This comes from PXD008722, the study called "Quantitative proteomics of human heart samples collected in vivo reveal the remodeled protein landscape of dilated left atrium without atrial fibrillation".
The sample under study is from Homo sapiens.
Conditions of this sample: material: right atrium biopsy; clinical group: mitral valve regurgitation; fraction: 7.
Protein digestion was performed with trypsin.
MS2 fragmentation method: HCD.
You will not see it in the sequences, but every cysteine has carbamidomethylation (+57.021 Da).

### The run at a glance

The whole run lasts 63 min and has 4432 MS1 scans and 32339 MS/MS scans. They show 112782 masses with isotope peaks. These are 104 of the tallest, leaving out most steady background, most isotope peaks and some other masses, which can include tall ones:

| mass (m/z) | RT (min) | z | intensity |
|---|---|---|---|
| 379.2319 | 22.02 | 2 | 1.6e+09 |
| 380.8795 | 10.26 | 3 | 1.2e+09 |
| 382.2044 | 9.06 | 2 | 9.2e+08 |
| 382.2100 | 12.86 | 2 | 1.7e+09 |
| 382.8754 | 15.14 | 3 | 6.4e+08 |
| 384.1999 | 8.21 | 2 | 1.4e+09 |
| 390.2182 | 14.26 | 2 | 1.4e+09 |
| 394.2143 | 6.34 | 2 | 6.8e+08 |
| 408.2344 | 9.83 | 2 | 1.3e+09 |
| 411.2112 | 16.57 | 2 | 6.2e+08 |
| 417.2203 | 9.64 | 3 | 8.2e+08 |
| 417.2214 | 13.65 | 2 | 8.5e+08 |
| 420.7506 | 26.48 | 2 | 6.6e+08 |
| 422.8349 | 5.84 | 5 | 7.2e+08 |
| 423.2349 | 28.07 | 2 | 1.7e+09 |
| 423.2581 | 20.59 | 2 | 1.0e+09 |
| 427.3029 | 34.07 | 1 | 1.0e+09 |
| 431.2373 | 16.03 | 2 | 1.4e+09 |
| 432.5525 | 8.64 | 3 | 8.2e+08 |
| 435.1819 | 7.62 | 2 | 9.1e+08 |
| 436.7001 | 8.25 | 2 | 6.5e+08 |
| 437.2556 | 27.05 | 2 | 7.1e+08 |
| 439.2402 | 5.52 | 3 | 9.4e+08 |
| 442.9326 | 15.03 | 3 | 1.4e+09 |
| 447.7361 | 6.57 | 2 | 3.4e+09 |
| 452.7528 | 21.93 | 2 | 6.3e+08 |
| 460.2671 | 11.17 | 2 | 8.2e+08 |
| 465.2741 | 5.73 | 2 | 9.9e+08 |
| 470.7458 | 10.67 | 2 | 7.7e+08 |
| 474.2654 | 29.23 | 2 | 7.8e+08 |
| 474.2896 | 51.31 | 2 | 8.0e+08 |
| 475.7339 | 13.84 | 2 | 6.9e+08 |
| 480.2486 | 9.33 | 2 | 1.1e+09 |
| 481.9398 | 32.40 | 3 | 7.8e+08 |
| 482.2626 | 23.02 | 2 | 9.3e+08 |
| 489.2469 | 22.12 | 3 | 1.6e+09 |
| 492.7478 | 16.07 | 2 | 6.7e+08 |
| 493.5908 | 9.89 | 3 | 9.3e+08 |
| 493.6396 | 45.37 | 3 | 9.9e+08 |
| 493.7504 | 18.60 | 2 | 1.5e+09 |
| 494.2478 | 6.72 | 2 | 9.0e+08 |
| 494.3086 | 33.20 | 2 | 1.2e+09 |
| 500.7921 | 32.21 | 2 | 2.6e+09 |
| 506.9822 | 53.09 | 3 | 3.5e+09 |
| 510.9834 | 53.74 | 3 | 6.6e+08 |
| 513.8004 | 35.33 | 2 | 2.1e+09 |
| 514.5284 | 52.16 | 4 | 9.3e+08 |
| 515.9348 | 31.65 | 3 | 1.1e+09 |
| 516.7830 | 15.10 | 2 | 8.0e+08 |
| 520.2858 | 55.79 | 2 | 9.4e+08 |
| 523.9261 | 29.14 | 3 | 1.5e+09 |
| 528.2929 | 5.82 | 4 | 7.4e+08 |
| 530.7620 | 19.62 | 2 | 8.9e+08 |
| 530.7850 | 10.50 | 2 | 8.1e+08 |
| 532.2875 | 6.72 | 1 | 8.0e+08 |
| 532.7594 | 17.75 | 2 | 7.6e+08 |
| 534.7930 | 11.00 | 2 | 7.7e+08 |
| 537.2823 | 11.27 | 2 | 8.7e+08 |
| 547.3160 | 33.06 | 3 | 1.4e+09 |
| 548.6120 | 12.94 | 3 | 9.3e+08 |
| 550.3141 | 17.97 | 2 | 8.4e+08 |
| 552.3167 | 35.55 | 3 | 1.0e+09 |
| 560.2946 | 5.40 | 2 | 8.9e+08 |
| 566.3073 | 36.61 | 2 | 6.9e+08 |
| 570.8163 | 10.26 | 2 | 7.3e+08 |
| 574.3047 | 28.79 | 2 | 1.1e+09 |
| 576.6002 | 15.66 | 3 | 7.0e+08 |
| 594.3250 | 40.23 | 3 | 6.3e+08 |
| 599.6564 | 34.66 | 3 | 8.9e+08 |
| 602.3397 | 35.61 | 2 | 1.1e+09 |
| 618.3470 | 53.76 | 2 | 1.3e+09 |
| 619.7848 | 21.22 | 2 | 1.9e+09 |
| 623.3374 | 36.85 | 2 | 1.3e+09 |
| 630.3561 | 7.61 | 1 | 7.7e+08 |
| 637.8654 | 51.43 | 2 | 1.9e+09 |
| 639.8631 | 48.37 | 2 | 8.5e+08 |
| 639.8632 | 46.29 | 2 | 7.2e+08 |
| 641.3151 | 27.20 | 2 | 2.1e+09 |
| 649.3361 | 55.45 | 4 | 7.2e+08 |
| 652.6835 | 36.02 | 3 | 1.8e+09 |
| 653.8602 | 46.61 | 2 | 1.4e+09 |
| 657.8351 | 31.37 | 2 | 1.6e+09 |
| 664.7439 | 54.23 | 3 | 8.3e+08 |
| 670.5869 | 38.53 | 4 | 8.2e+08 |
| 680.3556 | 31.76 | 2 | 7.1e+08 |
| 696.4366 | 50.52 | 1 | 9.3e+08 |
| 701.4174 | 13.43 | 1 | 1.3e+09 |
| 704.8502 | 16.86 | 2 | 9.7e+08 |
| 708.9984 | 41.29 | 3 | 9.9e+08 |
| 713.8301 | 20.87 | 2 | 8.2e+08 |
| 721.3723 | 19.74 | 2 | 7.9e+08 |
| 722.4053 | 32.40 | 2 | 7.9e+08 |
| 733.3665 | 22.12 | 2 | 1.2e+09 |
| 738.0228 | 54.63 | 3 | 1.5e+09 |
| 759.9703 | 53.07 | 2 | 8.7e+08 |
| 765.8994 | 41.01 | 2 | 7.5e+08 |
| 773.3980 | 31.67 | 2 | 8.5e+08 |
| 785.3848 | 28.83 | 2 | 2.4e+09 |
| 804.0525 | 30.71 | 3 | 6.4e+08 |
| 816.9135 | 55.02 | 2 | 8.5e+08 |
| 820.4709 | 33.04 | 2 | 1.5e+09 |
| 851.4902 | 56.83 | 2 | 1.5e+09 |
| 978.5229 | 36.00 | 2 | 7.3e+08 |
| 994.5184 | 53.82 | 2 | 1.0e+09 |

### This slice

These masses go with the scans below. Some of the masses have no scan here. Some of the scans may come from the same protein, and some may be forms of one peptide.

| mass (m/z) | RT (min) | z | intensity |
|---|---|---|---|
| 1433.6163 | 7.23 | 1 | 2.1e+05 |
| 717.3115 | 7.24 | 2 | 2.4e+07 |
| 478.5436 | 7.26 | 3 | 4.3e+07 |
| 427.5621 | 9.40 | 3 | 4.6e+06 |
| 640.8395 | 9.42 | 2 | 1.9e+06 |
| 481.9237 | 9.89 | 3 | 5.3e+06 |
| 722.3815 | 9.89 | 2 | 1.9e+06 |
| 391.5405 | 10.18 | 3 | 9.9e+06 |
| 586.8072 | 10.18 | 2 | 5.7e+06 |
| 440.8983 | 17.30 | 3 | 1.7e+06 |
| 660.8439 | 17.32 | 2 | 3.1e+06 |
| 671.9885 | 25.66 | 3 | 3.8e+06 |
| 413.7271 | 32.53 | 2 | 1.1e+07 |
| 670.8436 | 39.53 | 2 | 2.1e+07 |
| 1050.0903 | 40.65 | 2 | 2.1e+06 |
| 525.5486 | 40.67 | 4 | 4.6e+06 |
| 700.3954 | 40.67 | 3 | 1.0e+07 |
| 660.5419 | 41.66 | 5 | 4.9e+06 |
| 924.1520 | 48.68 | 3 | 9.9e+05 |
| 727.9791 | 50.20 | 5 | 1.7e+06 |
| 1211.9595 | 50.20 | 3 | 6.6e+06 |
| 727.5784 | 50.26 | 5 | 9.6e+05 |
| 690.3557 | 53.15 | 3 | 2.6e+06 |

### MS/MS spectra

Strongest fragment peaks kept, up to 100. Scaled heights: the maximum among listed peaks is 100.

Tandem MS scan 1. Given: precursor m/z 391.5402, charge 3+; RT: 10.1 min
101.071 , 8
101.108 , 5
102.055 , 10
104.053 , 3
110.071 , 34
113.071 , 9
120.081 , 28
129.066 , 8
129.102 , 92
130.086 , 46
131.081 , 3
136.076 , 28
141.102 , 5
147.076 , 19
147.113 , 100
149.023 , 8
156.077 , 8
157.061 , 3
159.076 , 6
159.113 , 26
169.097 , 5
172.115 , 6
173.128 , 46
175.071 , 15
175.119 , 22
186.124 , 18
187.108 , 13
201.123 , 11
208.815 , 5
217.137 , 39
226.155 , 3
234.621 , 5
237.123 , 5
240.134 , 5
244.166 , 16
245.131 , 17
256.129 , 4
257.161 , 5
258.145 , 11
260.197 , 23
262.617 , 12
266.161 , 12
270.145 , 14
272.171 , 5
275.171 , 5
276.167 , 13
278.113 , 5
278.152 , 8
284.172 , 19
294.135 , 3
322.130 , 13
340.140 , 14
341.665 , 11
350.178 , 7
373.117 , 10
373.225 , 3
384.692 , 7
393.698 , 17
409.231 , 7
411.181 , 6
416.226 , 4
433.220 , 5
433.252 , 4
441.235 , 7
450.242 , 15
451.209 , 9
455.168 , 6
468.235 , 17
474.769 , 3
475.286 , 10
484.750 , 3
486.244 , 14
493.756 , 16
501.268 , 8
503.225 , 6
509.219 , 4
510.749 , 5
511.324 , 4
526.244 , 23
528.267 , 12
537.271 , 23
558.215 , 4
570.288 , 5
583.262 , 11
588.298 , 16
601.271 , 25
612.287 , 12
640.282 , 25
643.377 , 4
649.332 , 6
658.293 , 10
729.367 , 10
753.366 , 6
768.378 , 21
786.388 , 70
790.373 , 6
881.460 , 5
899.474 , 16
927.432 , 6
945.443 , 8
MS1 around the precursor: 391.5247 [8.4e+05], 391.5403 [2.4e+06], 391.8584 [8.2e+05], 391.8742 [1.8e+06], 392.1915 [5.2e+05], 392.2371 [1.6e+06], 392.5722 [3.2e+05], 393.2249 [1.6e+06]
Matched peaks: 147.113 (y1 +K), 284.172 (y2 +H), 486.244 (y3 +W(+15.99)), 601.271 (y4 +D), 729.367 (y5 +K), 786.388 (y6 +G), 393.698 (y6 2+), 899.474 (y7 +L), 450.242 (y7 2+), 493.756 (y8 2+ +S), 537.271 (y9 2+ +S), 187.108 (b2 +VS), 129.102 (y1-H2O), 130.086 (y1-NH3), 266.161 (y2-H2O), 468.235 (y3-H2O), 583.262 (y4-H2O), 768.378 (y6-H2O), 384.692 (y6-H2O 2+), 881.460 (y7-H2O), 441.235 (y7-H2O 2+), 484.750 (y8-H2O 2+), 528.267 (y9-H2O 2+), 169.097 (b2-H2O), 256.129 (b3-H2O), 159.113 (a2), 240.134 (int. SLG-H2O), 258.145 (int. SLG), 455.168 (int. DW(+15.99)H), 503.225 (int. GKDW(+15.99)), 101.108 (imm K), 110.071 (imm H)
Top hit: VSSLGKDW(+15.99)HK (90%)
Source protein: Cysteine-rich protein 2 (CRIP2, P52943)

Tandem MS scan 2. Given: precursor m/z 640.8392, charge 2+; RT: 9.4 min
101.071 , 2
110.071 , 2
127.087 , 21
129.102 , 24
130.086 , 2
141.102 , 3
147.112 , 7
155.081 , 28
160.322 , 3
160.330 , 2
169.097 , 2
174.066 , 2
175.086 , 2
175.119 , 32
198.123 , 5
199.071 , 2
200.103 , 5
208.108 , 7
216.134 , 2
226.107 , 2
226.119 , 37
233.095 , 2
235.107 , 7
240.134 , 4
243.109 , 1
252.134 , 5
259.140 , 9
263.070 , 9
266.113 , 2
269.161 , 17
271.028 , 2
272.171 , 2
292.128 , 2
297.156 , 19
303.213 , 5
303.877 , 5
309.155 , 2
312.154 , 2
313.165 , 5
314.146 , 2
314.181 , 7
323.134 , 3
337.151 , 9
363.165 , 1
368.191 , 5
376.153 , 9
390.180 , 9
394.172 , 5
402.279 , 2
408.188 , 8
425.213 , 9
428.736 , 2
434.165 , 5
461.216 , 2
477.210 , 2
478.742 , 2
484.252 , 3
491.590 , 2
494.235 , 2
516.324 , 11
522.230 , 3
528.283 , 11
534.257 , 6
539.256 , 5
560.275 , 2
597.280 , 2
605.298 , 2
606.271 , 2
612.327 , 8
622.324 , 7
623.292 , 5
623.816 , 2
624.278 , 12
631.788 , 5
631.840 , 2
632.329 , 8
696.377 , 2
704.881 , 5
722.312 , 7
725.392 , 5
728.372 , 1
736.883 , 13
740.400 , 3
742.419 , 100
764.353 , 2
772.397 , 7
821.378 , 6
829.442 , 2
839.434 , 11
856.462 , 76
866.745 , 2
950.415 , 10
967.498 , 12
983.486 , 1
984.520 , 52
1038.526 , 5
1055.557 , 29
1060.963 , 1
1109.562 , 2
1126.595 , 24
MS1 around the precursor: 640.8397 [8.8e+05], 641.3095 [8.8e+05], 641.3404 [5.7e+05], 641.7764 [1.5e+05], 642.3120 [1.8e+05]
Matched peaks: 175.119 (y1 +R), 303.213 (y2 +K), 402.279 (y3 +V), 516.324 (y4 +N), 742.419 (y6 +PE), 856.462 (y7 +N), 428.736 (y7 2+), 984.520 (y8 +Q), 1055.557 (y9 +A), 528.283 (y9 2+), 1126.595 (y10 +A), 612.327 (y11 2+ +P), 155.081 (b2 +GP), 226.119 (b3 +A), 297.156 (b4 +A), 425.213 (b5 +Q), 539.256 (b6 +N), 725.392 (y6-NH3), 839.434 (y7-NH3), 967.498 (y8-NH3), 484.252 (y8-NH3 2+), 1038.526 (y9-NH3), 1109.562 (y10-NH3), 208.108 (b3-H2O), 408.188 (b5-NH3), 522.230 (b6-NH3), 127.087 (a2), 198.123 (a3), 269.161 (a4), 632.329 (precursor-NH3 2+), 141.102 (int. PA-CO), 169.097 (int. PA), 200.103 (int. AQ), 240.134 (int. PAA), 243.109 (int. QN), 314.146 (int. AQN), 368.191 (int. PAAQ), 101.071 (imm Q)
Top hit: GPAAQNPENVKR (99%)
Source protein: 2-oxoglutarate dehydrogenase complex component E1 (OGDH, Q02218)

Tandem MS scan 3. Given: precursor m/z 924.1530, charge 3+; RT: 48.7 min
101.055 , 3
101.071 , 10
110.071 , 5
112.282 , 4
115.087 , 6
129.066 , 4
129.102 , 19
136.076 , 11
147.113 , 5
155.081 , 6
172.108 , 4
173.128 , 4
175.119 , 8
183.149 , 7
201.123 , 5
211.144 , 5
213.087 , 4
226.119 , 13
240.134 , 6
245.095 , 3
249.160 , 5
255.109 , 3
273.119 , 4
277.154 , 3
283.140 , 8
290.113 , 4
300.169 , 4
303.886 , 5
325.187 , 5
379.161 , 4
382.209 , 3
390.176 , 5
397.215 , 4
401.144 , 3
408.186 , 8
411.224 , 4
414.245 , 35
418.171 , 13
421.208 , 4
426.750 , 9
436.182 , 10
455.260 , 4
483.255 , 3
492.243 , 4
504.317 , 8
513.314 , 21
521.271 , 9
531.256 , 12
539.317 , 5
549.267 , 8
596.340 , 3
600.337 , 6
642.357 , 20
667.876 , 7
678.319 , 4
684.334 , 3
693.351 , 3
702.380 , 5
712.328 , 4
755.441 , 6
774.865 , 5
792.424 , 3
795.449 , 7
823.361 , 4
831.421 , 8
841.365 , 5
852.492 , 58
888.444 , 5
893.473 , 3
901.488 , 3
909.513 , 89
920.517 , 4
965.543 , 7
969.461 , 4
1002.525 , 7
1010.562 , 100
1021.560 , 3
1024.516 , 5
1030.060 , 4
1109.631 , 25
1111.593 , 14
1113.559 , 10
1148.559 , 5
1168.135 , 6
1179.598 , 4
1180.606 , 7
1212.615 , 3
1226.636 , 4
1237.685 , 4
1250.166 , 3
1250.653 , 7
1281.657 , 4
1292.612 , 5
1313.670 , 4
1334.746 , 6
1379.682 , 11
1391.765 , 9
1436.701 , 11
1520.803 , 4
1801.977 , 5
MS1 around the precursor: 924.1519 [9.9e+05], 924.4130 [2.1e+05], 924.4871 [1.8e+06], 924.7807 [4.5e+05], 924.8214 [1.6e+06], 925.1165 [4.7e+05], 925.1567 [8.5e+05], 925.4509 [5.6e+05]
Matched peaks: 175.119 (y1 +R), 414.245 (y4 +PAA), 513.314 (y5 +V), 642.357 (y6 +E), 755.441 (y7 +I), 852.492 (y8 +P), 426.750 (y8 2+), 909.513 (y9 +G), 455.260 (y9 2+), 1010.562 (y10 +T), 1109.631 (y11 +V), 1237.685 (y12 +Q), 1334.746 (y13 +P), 667.876 (y13 2+), 1391.765 (y14 +G), 1520.803 (y15 +E), 1801.977 (y18 +PLA), 901.488 (y18 2+), 965.543 (y19 2+ +K), 1030.060 (y20 2+ +E), 1111.593 (y21 2+ +Y), 1168.135 (y22 2+ +I), 129.066 (b2 +GA), 273.119 (b4 +GS), 436.182 (b5 +Y), 549.267 (b6 +I), 712.328 (b7 +Y), 841.365 (b8 +E), 969.461 (b9 +K), 1179.598 (b11 +PL), 1379.682 (b13 +AE), 1436.701 (b14 +G), 300.169 (y3-NH3), 397.215 (y4-NH3), 255.109 (b4-H2O), 418.171 (b5-H2O), 531.256 (b6-H2O), 823.361 (b8-H2O), 101.071 (a2), 408.186 (a5), 521.271 (a6), 684.334 (a7), 155.081 (int. GP), 173.128 (int. VT-CO), 183.149 (int. PL-CO), 201.123 (int. VT), 211.144 (int. PL), 226.119 (int. PQ), 240.134 (int. PAA), 249.160 (int. YI-CO), 277.154 (int. YI), 283.140 (int. GPQ), 325.187 (int. PQV), 379.161 (int. AGSY), 382.209 (int. GPQV), 411.224 (int. PLAE), 421.208 (int. YEK), 483.255 (int. PQVTG), 136.076 (imm Y)
Top hit: GAGSYIYEKPLAEGPQVTGPIEVPAAR (99%)
Source protein: Cysteine-rich protein 2 (CRIP2, P52943)

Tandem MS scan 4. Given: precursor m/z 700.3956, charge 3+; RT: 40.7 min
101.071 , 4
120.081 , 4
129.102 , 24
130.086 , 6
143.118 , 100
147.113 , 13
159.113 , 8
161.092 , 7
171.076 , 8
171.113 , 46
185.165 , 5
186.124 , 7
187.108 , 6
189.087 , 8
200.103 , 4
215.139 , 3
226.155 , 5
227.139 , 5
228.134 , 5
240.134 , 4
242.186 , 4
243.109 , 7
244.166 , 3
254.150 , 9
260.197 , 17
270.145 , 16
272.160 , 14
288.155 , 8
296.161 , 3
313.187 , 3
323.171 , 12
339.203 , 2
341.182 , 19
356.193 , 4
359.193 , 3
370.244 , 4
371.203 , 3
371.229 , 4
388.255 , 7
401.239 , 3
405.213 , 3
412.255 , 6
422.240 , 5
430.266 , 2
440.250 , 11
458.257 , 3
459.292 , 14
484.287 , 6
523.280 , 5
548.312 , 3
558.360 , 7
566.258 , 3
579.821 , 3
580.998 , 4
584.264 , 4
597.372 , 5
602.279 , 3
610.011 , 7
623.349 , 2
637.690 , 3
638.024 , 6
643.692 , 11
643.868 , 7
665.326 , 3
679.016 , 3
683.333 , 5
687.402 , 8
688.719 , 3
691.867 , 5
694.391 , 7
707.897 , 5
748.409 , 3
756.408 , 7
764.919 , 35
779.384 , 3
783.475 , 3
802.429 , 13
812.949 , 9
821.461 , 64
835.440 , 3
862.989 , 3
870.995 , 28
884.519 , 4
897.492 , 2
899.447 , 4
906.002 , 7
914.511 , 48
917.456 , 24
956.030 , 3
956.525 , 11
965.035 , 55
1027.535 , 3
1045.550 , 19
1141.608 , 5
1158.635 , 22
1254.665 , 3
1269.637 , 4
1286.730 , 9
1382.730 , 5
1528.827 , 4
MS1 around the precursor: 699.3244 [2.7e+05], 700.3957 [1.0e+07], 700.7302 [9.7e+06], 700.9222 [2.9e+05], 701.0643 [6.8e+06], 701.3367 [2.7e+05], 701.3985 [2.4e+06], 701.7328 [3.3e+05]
Matched peaks: 147.113 (y1 +K), 260.197 (y2 +L), 388.255 (y3 +Q), 459.292 (y4 +A), 558.360 (y5 +V), 687.402 (y6 +E), 802.429 (y7 +D), 917.456 (y8 +D), 1045.550 (y9 +K), 523.280 (y9 2+), 1158.635 (y10 +L), 579.821 (y10 2+), 1286.730 (y11 +K), 643.868 (y11 2+), 707.897 (y12 2+ +Q), 1528.827 (y13 +N), 764.919 (y13 2+), 821.461 (y14 2+ +I), 870.995 (y15 2+ +V), 914.511 (y16 2+ +S), 610.011 (y16 3+), 965.035 (y17 2+ +T), 643.692 (y17 3+), 171.113 (b2 +GL), 272.160 (b3 +T), 359.193 (b4 +S), 458.257 (b5 +V), 129.102 (y1-H2O), 130.086 (y1-NH3), 242.186 (y2-H2O), 370.244 (y3-H2O), 371.229 (y3-NH3), 899.447 (y8-H2O), 1027.535 (y9-H2O), 1141.608 (y10-NH3), 756.408 (y13-NH3 2+), 812.949 (y14-NH3 2+), 906.002 (y16-NH3 2+), 956.030 (y17-H2O 2+), 956.525 (y17-NH3 2+), 254.150 (b3-H2O), 341.182 (b4-H2O), 440.250 (b5-H2O), 143.118 (a2), 244.166 (a3), 430.266 (a5), 694.391 (precursor-H2O 3+), 159.113 (int. SV-CO), 161.092 (int. TS-CO), 171.076 (int. TS-H2O), 187.108 (int. SV), 189.087 (int. TS), 200.103 (int. AQ), 215.139 (int. LT), 228.134 (int. IN), 243.109 (int. NQ), 270.145 (int. TSV-H2O), 288.155 (int. TSV), 313.187 (int. AQL), 356.193 (int. INQ), 371.203 (int. NQK), 401.239 (int. LTSV), 412.255 (int. VAQL), 484.287 (int. INQK), 101.071 (imm Q)
Top hit: GLTSVINQKLKDDEVAQLK (99%)
Source protein: L-lactate dehydrogenase B chain (LDHB, P07195)

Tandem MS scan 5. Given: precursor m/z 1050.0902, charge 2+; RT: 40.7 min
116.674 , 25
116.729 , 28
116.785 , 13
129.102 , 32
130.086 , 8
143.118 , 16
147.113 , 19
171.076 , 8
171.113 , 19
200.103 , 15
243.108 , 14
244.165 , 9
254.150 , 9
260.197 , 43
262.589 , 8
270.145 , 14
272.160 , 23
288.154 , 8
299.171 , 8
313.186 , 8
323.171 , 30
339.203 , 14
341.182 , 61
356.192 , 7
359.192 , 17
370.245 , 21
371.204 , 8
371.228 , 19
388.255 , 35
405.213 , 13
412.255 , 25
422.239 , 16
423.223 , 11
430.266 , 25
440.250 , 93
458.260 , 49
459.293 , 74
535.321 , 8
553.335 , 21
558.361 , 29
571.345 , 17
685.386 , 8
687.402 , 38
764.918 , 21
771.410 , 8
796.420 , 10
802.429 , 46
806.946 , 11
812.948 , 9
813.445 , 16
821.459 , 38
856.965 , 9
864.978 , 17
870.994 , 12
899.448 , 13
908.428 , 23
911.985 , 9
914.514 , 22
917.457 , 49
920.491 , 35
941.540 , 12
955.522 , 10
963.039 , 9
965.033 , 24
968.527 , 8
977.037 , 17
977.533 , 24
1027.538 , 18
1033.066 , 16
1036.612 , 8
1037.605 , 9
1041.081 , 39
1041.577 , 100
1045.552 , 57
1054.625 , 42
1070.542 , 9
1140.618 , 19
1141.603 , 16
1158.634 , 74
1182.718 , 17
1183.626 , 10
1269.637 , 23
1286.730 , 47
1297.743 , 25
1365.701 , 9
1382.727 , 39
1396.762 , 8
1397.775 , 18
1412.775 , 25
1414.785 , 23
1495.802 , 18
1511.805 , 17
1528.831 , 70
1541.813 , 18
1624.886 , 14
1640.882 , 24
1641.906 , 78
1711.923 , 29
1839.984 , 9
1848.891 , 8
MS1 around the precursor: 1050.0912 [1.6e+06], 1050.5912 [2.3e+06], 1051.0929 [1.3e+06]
Same neutral mass as scan 4, at another charge and at about the same time. The peaks in common include that scan's y10, y11, y13, y13 2+, y14 2+, y15 2+, y16 2+ and y17 2+.
Matched peaks: 147.113 (y1 +K), 260.197 (y2 +L), 388.255 (y3 +Q), 459.293 (y4 +A), 558.361 (y5 +V), 687.402 (y6 +E), 802.429 (y7 +D), 917.457 (y8 +D), 1045.552 (y9 +K), 1158.634 (y10 +L), 1286.730 (y11 +K), 1414.785 (y12 +Q), 1528.831 (y13 +N), 764.918 (y13 2+), 1641.906 (y14 +I), 821.459 (y14 2+), 870.994 (y15 2+ +V), 914.514 (y16 2+ +S), 965.033 (y17 2+ +T), 171.113 (b2 +GL), 272.160 (b3 +T), 359.192 (b4 +S), 458.260 (b5 +V), 571.345 (b6 +I), 685.386 (b7 +N), 813.445 (b8 +Q), 941.540 (b9 +K), 1054.625 (b10 +L), 1182.718 (b11 +K), 1297.743 (b12 +D), 1412.775 (b13 +D), 1541.813 (b14 +E), 771.410 (b14 2+), 1640.882 (b15 +V), 1711.923 (b16 +A), 1839.984 (b17 +Q), 920.491 (b17 2+), 977.037 (b18 2+ +L), 129.102 (y1-H2O), 130.086 (y1-NH3), 370.245 (y3-H2O), 371.228 (y3-NH3), 899.448 (y8-H2O), 1027.538 (y9-H2O), 1140.618 (y10-H2O), 1141.603 (y10-NH3), 1511.805 (y13-NH3), 1624.886 (y14-NH3), 812.948 (y14-NH3 2+), 254.150 (b3-H2O), 341.182 (b4-H2O), 440.250 (b5-H2O), 553.335 (b6-H2O), 796.420 (b8-NH3), 1036.612 (b10-H2O), 1037.605 (b10-NH3), 911.985 (b17-NH3 2+), 968.527 (b18-NH3 2+), 143.118 (a2), 244.165 (a3), 430.266 (a5), 1041.081 (precursor-H2O 2+), 1041.577 (precursor-NH3 2+), 200.103 (int. AQ), 243.108 (int. NQ), 270.145 (int. TSV-H2O), 288.154 (int. TSV), 299.171 (int. VAQ), 313.186 (int. AQL), 356.192 (int. INQ), 371.204 (int. NQK), 412.255 (int. VAQL), 977.533 (b18 2+ isotope)
Top hit: GLTSVINQKLKDDEVAQLK (99%)
Source protein: L-lactate dehydrogenase B chain (LDHB, P07195)

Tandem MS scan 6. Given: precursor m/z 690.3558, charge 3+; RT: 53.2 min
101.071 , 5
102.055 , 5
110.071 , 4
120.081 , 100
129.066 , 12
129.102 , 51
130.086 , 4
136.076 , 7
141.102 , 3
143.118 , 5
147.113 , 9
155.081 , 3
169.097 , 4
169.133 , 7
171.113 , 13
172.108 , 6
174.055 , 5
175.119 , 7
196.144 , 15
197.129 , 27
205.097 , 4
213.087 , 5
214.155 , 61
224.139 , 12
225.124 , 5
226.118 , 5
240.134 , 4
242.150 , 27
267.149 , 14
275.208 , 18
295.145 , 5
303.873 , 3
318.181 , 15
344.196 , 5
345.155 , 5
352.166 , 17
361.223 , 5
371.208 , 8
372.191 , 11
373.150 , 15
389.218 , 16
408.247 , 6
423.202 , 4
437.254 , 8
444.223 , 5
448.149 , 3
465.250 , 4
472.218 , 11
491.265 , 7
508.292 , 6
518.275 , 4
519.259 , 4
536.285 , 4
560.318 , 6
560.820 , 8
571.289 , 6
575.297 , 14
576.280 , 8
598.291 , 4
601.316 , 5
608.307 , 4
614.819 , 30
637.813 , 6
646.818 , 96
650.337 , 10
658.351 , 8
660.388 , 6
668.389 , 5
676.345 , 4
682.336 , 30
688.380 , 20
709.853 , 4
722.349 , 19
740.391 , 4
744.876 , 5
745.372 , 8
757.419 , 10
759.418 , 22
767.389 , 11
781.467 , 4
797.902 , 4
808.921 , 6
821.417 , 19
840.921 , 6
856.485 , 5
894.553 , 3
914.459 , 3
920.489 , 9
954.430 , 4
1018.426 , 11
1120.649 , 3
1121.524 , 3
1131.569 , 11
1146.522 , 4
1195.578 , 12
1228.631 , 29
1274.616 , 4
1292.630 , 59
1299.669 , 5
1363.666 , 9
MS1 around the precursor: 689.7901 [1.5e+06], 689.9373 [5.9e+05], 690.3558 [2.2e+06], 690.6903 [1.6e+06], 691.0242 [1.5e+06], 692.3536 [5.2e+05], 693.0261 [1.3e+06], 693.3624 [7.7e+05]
Matched peaks: 147.113 (y1 +K), 275.208 (y2 +K), 608.307 (y5 +M(+15.99)AD), 722.349 (y6 +N), 821.417 (y7 +V), 920.489 (y8 +V), 1195.578 (y10 +GW(+31.99)), 598.291 (y10 2+), 1292.630 (y11 +P), 646.818 (y11 2+), 1363.666 (y12 +A), 682.336 (y12 2+), 767.389 (y14 2+ +GL), 840.921 (y15 2+ +F), 914.459 (y16 2+ +F), 242.150 (b2 +QI), 389.218 (b3 +F), 536.285 (b4 +F), 129.102 (y1-H2O), 130.086 (y1-NH3), 658.351 (y6-CH4SO), 757.419 (y7-CH4SO), 856.485 (y8-CH4SO), 1121.524 (y9-NH3), 1228.631 (y11-CH4SO), 1274.616 (y11-H2O), 614.819 (y11-CH4SO 2+), 637.813 (y11-H2O 2+), 1299.669 (y12-CH4SO), 650.337 (y12-CH4SO 2+), 808.921 (y15-CH4SO 2+), 224.139 (b2-H2O), 225.124 (b2-NH3), 371.208 (b3-H2O), 372.191 (b3-NH3), 518.275 (b4-H2O), 519.259 (b4-NH3), 575.297 (b5-H2O), 576.280 (b5-NH3), 688.380 (b6-H2O), 759.418 (b7-H2O), 1131.569 (b10-H2O), 101.071 (a1), 214.155 (a2), 361.223 (a3), 508.292 (a4), 141.102 (int. AP-CO), 143.118 (int. GL-CO), 155.081 (int. PG), 169.097 (int. AP), 171.113 (int. GL), 205.097 (int. FG), 226.118 (int. APG), 267.149 (int. FF-CO), 295.145 (int. FF), 318.181 (int. FGL), 352.166 (int. FFG), 373.150 (int. PGW(+31.99)), 448.149 (int. NM(+15.99)AD), 465.250 (int. IFFG), 472.218 (int. PGW(+31.99)V), 571.289 (int. PGW(+31.99)VV), 120.081 (imm F)
Top hit: QIFFGLAPGW(+31.99)VVNM(+15.99)ADKK (90%)
Source protein: Large ribosomal subunit protein uL15m (MRPL15, Q9P015)

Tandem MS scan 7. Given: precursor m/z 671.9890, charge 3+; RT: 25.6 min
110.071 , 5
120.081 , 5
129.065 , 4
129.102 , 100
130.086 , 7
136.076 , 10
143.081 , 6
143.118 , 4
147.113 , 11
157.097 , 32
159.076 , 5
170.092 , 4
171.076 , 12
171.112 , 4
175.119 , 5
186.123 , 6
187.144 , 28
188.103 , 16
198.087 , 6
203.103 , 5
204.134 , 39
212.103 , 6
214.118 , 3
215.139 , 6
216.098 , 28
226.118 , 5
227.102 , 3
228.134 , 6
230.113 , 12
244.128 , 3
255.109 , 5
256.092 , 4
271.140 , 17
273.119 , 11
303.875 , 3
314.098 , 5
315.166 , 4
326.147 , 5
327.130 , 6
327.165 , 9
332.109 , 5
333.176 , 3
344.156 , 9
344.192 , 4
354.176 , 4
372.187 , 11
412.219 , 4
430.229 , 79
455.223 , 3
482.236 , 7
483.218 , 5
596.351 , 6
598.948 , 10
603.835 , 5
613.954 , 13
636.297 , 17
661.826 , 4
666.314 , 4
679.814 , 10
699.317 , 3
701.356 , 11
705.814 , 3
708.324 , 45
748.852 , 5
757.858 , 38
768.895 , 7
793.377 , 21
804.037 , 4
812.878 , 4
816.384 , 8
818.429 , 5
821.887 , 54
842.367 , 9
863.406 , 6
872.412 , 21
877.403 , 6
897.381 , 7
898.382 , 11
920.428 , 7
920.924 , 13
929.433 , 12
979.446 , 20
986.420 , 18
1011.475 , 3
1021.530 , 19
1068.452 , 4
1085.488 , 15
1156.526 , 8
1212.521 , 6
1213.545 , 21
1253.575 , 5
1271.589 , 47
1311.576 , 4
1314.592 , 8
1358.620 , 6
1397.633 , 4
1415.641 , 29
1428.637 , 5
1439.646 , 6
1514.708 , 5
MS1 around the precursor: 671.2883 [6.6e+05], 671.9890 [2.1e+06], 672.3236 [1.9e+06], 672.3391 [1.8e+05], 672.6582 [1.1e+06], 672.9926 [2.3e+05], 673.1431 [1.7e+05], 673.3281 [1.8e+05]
Matched peaks: none made
Top hit: no peptide assigned

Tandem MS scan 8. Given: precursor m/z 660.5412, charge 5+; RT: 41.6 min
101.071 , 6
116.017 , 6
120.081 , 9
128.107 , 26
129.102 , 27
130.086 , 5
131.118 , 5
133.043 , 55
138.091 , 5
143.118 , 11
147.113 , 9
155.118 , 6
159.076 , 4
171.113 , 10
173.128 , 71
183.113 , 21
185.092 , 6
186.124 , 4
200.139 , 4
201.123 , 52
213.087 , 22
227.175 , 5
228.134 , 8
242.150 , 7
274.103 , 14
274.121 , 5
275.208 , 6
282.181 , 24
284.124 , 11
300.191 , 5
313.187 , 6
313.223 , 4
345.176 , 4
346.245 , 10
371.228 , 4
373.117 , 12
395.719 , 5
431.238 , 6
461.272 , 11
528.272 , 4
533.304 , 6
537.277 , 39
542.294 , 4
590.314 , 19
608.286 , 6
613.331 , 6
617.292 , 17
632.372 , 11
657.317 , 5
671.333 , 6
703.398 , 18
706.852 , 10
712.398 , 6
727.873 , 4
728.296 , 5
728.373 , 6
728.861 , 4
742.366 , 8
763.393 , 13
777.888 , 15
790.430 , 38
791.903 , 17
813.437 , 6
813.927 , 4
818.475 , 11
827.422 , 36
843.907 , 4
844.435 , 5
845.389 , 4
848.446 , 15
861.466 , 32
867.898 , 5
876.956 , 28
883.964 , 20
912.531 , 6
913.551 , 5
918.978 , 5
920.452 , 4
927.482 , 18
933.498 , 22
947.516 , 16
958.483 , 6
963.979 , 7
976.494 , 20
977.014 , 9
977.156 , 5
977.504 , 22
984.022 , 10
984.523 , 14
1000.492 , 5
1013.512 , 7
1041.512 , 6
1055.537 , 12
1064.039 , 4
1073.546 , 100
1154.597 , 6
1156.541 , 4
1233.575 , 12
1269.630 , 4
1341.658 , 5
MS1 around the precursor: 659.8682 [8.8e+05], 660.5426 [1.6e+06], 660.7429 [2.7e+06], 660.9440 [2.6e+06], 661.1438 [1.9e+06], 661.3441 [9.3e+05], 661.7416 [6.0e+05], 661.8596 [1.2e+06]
Matched peaks: none made
Top hit: no peptide assigned

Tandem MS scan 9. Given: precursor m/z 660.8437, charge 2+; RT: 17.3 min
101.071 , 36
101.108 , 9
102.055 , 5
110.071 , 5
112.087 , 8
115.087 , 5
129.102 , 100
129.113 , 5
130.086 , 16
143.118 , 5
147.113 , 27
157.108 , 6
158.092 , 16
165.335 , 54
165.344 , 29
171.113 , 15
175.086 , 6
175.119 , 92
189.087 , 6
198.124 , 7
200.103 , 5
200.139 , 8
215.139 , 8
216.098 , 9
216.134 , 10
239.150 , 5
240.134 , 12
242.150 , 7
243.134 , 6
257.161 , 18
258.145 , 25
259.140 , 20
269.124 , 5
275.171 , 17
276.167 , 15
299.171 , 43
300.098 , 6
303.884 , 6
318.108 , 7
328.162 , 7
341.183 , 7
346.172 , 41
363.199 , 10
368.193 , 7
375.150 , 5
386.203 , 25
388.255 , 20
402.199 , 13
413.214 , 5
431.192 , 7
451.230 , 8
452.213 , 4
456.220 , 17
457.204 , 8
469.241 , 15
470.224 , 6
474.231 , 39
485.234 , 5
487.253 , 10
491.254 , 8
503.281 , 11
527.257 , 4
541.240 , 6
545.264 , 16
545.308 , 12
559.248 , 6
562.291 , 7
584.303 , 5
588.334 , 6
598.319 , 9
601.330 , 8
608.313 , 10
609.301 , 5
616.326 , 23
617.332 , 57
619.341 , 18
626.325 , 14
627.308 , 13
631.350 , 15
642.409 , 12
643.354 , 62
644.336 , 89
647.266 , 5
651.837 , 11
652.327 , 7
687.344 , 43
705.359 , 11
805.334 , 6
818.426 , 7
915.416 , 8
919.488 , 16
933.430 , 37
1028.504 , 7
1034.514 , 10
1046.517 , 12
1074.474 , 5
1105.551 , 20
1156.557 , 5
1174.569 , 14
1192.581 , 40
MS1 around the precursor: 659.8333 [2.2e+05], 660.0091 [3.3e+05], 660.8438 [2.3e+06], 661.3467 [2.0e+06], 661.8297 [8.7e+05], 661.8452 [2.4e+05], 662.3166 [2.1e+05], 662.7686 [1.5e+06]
Matched peaks: 147.113 (y1 +K), 275.171 (y2 +Q), 388.255 (y3 +I), 503.281 (y4 +D), 705.359 (y5 +W(+15.99)), 919.488 (y7 +TL), 1034.514 (y8 +D), 1105.551 (y9 +A), 1192.581 (y10 +S), 216.134 (b2 +KS), 402.199 (b4 +AD), 616.326 (b6 +TL), 933.430 (b8 +W(+15.99)D), 1046.517 (b9 +I), 1174.569 (b10 +Q), 129.102 (y1-H2O), 130.086 (y1-NH3), 257.161 (y2-H2O), 258.145 (y2-NH3), 687.344 (y5-H2O), 198.124 (b2-H2O), 485.234 (b5-H2O), 598.319 (b6-H2O), 915.416 (b8-H2O), 1028.504 (b9-H2O), 1156.557 (b10-H2O), 101.108 (a1), 588.334 (a6), 651.837 (precursor-H2O 2+), 652.327 (precursor-NH3 2+), 375.150 (int. SADT), 431.192 (int. LW(+15.99)D), 559.248 (int. W(+15.99)DIQ), 101.071 (imm Q)
Top hit: KSADTLW(+15.99)DIQK (90%)
Source protein: L-lactate dehydrogenase B chain (LDHB, P07195)

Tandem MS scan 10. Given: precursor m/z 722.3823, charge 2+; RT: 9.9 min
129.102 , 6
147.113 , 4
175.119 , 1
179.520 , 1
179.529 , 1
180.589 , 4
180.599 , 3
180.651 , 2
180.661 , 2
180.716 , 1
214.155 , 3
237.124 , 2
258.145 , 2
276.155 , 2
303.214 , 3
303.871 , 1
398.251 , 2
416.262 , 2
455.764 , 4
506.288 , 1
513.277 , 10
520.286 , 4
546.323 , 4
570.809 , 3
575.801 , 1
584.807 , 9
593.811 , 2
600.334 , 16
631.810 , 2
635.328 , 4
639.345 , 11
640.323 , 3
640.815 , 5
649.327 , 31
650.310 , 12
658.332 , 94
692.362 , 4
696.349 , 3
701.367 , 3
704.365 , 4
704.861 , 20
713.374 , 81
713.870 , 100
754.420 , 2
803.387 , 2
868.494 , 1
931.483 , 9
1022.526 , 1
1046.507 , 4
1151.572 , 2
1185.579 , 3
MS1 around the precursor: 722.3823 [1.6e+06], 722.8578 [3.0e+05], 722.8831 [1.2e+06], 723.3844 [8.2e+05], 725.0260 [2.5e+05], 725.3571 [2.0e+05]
Matched peaks: 147.113 (y1 +K), 276.155 (y2 +E), 931.483 (y7), 1046.507 (y8 +D), 398.251 (b3 +QIR), 513.277 (b4 +D), 754.420 (b6 +IQ), 455.764 (b7 2+ +R), 520.286 (b8 2+ +E), 584.807 (b9 2+ +E), 649.327 (b10 2+ +E), 129.102 (y1-H2O), 258.145 (y2-H2O), 1185.579 (y9-NH3), 1151.572 (b9-NH3), 575.801 (b9-H2O 2+), 640.323 (b10-H2O 2+), 640.815 (b10-NH3 2+), 214.155 (a2), 713.374 (precursor-H2O 2+), 713.870 (precursor-NH3 2+)
Top hit: QIRDIQREEEK (99%)
Source protein: Charged multivesicular body protein 3 (CHMP3, Q9Y3E7)

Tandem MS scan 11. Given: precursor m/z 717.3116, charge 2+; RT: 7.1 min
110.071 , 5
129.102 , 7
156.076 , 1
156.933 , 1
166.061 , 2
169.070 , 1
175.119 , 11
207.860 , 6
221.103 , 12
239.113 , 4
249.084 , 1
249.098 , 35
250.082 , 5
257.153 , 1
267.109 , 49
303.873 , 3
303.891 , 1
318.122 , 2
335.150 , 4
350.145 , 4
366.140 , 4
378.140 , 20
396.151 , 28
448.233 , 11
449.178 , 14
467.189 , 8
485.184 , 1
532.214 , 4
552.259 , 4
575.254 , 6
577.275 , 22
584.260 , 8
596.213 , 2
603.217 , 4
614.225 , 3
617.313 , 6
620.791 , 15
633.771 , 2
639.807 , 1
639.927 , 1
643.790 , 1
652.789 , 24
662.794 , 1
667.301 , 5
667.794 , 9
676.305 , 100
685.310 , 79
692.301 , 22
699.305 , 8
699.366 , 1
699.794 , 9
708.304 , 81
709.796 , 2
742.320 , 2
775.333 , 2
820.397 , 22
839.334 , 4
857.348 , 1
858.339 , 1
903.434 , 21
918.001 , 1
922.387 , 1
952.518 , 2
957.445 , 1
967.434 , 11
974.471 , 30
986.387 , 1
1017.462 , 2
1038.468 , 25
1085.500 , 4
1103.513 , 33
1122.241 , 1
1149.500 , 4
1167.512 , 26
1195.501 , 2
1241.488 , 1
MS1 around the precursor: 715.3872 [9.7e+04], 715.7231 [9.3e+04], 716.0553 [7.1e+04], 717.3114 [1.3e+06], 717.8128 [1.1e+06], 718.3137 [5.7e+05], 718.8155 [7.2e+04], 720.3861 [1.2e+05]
Matched peaks: 175.119 (y1 +R), 335.150 (y2 +C), 448.233 (y3 +L), 577.275 (y4 +E), 692.301 (y5 +D), 820.397 (y6 +K), 967.434 (y7 +M(+15.99)), 1038.468 (y8 +A), 1167.512 (y9 +E), 584.260 (y9 2+), 652.789 (y10 2+ +H), 267.109 (b2 +EH), 396.151 (b3 +E), 467.189 (b4 +A), 614.225 (b5 +M(+15.99)), 742.320 (b6 +K), 857.348 (b7 +D), 986.387 (b8 +E), 318.122 (y2-NH3), 903.434 (y7-CH4SO), 974.471 (y8-CH4SO), 1103.513 (y9-CH4SO), 1149.500 (y9-H2O), 552.259 (y9-CH4SO 2+), 575.254 (y9-H2O 2+), 620.791 (y10-CH4SO 2+), 643.790 (y10-H2O 2+), 249.098 (b2-H2O), 378.140 (b3-H2O), 449.178 (b4-H2O), 596.213 (b5-H2O), 839.334 (b7-H2O), 922.387 (b8-CH4SO), 485.184 (b8-NH3 2+), 1195.501 (b10-CH4SO), 1241.488 (b10-H2O), 239.113 (a2), 685.310 (precursor-CH4SO 2+), 708.304 (precursor-H2O 2+), 110.071 (imm H)
Top hit: EHEAM(+15.99)KDELCR (99%)
Source protein: Microfibrillar-associated protein 5 (MFAP5, Q13361)

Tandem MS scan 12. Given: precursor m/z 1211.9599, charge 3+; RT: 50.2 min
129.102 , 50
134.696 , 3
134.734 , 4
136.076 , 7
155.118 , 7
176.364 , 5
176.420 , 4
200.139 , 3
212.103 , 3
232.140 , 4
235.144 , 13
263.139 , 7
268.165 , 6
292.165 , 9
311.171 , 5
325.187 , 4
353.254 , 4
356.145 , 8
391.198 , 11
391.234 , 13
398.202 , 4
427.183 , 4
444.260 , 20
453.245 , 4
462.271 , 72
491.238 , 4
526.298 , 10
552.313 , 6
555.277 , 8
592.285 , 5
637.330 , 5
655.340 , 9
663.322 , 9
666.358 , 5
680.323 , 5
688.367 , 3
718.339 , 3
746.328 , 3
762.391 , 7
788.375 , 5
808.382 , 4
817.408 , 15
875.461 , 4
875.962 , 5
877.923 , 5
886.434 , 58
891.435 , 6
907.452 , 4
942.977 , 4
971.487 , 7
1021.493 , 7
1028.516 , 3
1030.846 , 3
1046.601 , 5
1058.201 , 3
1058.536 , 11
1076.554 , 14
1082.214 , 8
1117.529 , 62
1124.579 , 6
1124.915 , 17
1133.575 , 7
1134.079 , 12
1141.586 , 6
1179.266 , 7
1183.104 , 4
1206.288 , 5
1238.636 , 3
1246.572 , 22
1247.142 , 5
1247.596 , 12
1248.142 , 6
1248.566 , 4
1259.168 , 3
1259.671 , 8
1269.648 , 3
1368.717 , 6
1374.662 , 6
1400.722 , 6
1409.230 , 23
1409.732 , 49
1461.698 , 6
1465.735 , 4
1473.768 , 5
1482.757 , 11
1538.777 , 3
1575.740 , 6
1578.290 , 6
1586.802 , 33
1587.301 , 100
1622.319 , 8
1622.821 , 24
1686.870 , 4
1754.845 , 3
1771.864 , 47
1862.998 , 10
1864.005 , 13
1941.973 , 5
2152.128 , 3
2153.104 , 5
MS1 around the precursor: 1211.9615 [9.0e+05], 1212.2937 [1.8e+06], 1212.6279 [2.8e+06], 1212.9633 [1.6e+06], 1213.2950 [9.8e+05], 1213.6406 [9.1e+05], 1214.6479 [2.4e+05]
Matched peaks: 232.140 (y2 +GR), 491.238 (y4 +CV), 592.285 (y5 +T), 663.322 (y6 +A), 762.391 (y7 +V), 891.435 (y8 +E), 1117.529 (y10 +PE), 1246.572 (y11 +E), 1374.662 (y12 +K), 1461.698 (y13 +S), 1575.740 (y14 +N), 788.375 (y14 2+), 1771.864 (y16 +PV), 886.434 (y16 2+), 942.977 (y17 2+ +I), 1941.973 (y18 +G), 971.487 (y18 2+), 1076.554 (y20 2+ +PL), 1133.575 (y21 2+ +N), 1183.104 (y22 2+ +V), 1247.142 (y23 2+ +Q), 1409.230 (y26 2+ +PNI), 1586.802 (y29 2+ +PEE), 1622.319 (y30 2+ +A), 1124.579 (y31 3+ +K), 263.139 (b2 +VY), 391.234 (b3 +K), 462.271 (b4 +A), 688.367 (b6 +PE), 817.408 (b7 +E), 1141.586 (b10 +PNI), 1269.648 (b11 +Q), 1368.717 (b12 +V), 1482.757 (b13 +N), 875.461 (b16 2+ +PLG), 1862.998 (b17 +I), 1259.168 (b23 2+), 1754.845 (y16-NH3), 877.923 (y16-NH3 2+), 1238.636 (y23-NH3 2+), 1400.722 (y26-NH3 2+), 1578.290 (y29-NH3 2+), 444.260 (b4-H2O), 1465.735 (b13-NH3), 235.144 (a2), 1206.288 (precursor-NH3 3+), 200.139 (int. KA), 212.103 (int. PN), 268.165 (int. PLG), 292.165 (int. YK), 311.171 (int. VNP), 325.187 (int. PNI), 356.145 (int. PEE), 398.202 (int. PVNS), 427.183 (int. APEE), 453.245 (int. PNIQ), 526.298 (int. PVNSK), 552.313 (int. PNIQV), 655.340 (int. PVNSKE), 666.358 (int. PNIQVN), 680.323 (int. PEEPNI), 136.076 (imm Y), 875.962 (b16 2+ isotope), 1124.915 (y31 3+ isotope), 1134.079 (y21 2+ isotope), 1259.671 (b23 2+ isotope), 1409.732 (y26 2+ isotope), 1587.301 (y29 2+ isotope), 1622.821 (y30 2+ isotope), 1864.005 (b17 isotope)
Top hit: VYKAPEEPNIQVNPLGIPVNSKEPEEVATCVGR (99%)
Source protein: Cell surface glycoprotein MUC18 (MCAM, P43121)

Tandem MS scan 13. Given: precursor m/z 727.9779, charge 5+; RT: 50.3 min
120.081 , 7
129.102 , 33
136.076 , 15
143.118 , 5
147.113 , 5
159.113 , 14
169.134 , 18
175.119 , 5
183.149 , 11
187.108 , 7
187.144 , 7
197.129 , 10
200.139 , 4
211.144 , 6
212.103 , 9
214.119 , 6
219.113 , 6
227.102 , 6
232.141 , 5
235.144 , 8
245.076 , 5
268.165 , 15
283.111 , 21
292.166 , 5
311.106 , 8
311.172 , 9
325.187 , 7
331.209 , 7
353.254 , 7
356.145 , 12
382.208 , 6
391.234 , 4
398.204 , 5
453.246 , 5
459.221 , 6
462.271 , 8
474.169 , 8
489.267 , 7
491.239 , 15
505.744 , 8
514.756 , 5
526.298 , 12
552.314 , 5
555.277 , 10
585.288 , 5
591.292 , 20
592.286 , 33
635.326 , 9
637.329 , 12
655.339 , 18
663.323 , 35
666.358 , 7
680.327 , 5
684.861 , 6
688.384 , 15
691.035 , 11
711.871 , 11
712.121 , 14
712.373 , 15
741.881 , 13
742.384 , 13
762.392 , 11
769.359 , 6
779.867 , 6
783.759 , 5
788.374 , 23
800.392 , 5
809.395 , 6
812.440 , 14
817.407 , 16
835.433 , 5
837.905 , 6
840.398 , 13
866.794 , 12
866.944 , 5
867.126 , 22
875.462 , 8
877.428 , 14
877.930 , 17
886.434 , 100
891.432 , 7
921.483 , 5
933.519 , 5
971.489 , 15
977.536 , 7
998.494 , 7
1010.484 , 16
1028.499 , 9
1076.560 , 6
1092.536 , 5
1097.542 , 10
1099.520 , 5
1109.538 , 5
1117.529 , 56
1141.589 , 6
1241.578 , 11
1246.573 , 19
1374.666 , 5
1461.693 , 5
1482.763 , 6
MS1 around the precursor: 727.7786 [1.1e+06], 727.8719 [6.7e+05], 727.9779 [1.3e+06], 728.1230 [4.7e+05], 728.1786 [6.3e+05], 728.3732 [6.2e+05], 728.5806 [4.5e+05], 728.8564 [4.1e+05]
Matched peaks: 175.119 (y1 +R), 232.141 (y2 +G), 331.209 (y3 +V), 491.239 (y4 +C), 592.286 (y5 +T), 663.323 (y6 +A), 762.392 (y7 +V), 891.432 (y8 +E), 1117.529 (y10 +PE), 1246.573 (y11 +E), 1374.666 (y12 +K), 1461.693 (y13 +S), 788.374 (y14 2+ +N), 837.905 (y15 2+ +V), 886.434 (y16 2+ +P), 591.292 (y16 3+), 971.489 (y18 2+ +GI), 1076.560 (y20 2+ +PL), 391.234 (b3 +VYK), 462.271 (b4 +A), 817.407 (b7 +PEE), 1028.499 (b9 +PN), 514.756 (b9 2+), 1141.589 (b10 +I), 635.326 (b11 2+ +Q), 684.861 (b12 2+ +V), 1482.763 (b13 +N), 741.881 (b13 2+), 875.462 (b16 2+ +PLG), 1099.520 (y10-H2O), 779.867 (y14-NH3 2+), 877.428 (y16-H2O 2+), 877.930 (y16-NH3 2+), 1010.484 (b9-H2O), 866.944 (b16-NH3 2+), 235.144 (a2), 169.134 (int. PV-CO), 183.149 (int. PL-CO), 197.129 (int. PV), 200.139 (int. KA), 211.144 (int. PL), 212.103 (int. PN), 214.119 (int. VN), 227.102 (int. PE), 268.165 (int. PLG), 292.166 (int. YK), 311.172 (int. VNP), 325.187 (int. PNI), 356.145 (int. PEE), 382.208 (int. NPLG), 398.204 (int. PVNS), 453.246 (int. PNIQ), 459.221 (int. NSKE), 526.298 (int. PVNSK), 552.314 (int. PNIQV), 655.339 (int. PVNSKE), 666.358 (int. PNIQVN), 680.327 (int. PEEPNI), 136.076 (imm Y), 742.384 (b13 2+ isotope)
Top hit: VYKAPEEPNIQVNPLGIPVNSKEPEEVATCVGR selected as M+2 (99%)
Source protein: Cell surface glycoprotein MUC18 (MCAM, P43121)

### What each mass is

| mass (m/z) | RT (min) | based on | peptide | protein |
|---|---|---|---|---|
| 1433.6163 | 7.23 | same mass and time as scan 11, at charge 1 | EHEAM(+15.99)KDELCR | MFAP5 |
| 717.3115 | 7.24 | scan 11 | EHEAM(+15.99)KDELCR | MFAP5 |
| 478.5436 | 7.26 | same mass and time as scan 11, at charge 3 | EHEAM(+15.99)KDELCR | MFAP5 |
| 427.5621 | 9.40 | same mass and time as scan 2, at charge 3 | GPAAQNPENVKR | OGDH |
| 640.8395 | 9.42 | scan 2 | GPAAQNPENVKR | OGDH |
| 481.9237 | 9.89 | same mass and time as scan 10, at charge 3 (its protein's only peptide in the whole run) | QIRDIQREEEK | CHMP3 (rests on one peptide) |
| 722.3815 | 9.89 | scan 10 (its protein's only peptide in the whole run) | QIRDIQREEEK | CHMP3 (rests on one peptide) |
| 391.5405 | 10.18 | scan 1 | VSSLGKDW(+15.99)HK | CRIP2 |
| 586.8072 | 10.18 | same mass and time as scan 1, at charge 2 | VSSLGKDW(+15.99)HK | CRIP2 |
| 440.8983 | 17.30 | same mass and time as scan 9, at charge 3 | KSADTLW(+15.99)DIQK | LDHB |
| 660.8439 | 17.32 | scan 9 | KSADTLW(+15.99)DIQK | LDHB |
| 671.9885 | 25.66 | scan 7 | not assigned | - |
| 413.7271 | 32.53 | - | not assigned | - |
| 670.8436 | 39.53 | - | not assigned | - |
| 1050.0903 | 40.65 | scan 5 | GLTSVINQKLKDDEVAQLK | LDHB |
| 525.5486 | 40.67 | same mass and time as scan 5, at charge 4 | GLTSVINQKLKDDEVAQLK | LDHB |
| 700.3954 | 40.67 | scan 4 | GLTSVINQKLKDDEVAQLK | LDHB |
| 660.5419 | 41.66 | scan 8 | not assigned | - |
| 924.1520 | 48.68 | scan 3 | GAGSYIYEKPLAEGPQVTGPIEVPAAR | CRIP2 |
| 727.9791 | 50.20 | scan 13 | VYKAPEEPNIQVNPLGIPVNSKEPEEVATCVGR selected as M+2 | MCAM |
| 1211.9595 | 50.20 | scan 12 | VYKAPEEPNIQVNPLGIPVNSKEPEEVATCVGR | MCAM |
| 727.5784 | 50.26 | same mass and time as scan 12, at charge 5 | VYKAPEEPNIQVNPLGIPVNSKEPEEVATCVGR | MCAM |
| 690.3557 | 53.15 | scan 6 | QIFFGLAPGW(+31.99)VVNM(+15.99)ADKK | MRPL15 |

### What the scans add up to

- Scans 1 and 3: 2 peptides of Cysteine-rich protein 2 (CRIP2, P52943). These scans cover residues 18-27 and 71-97 of its 208 residues.
- Scans 4, 5 and 9: 2 peptides of L-lactate dehydrogenase B chain (LDHB, P07195). These scans cover residues 300-329 of its 334 residues.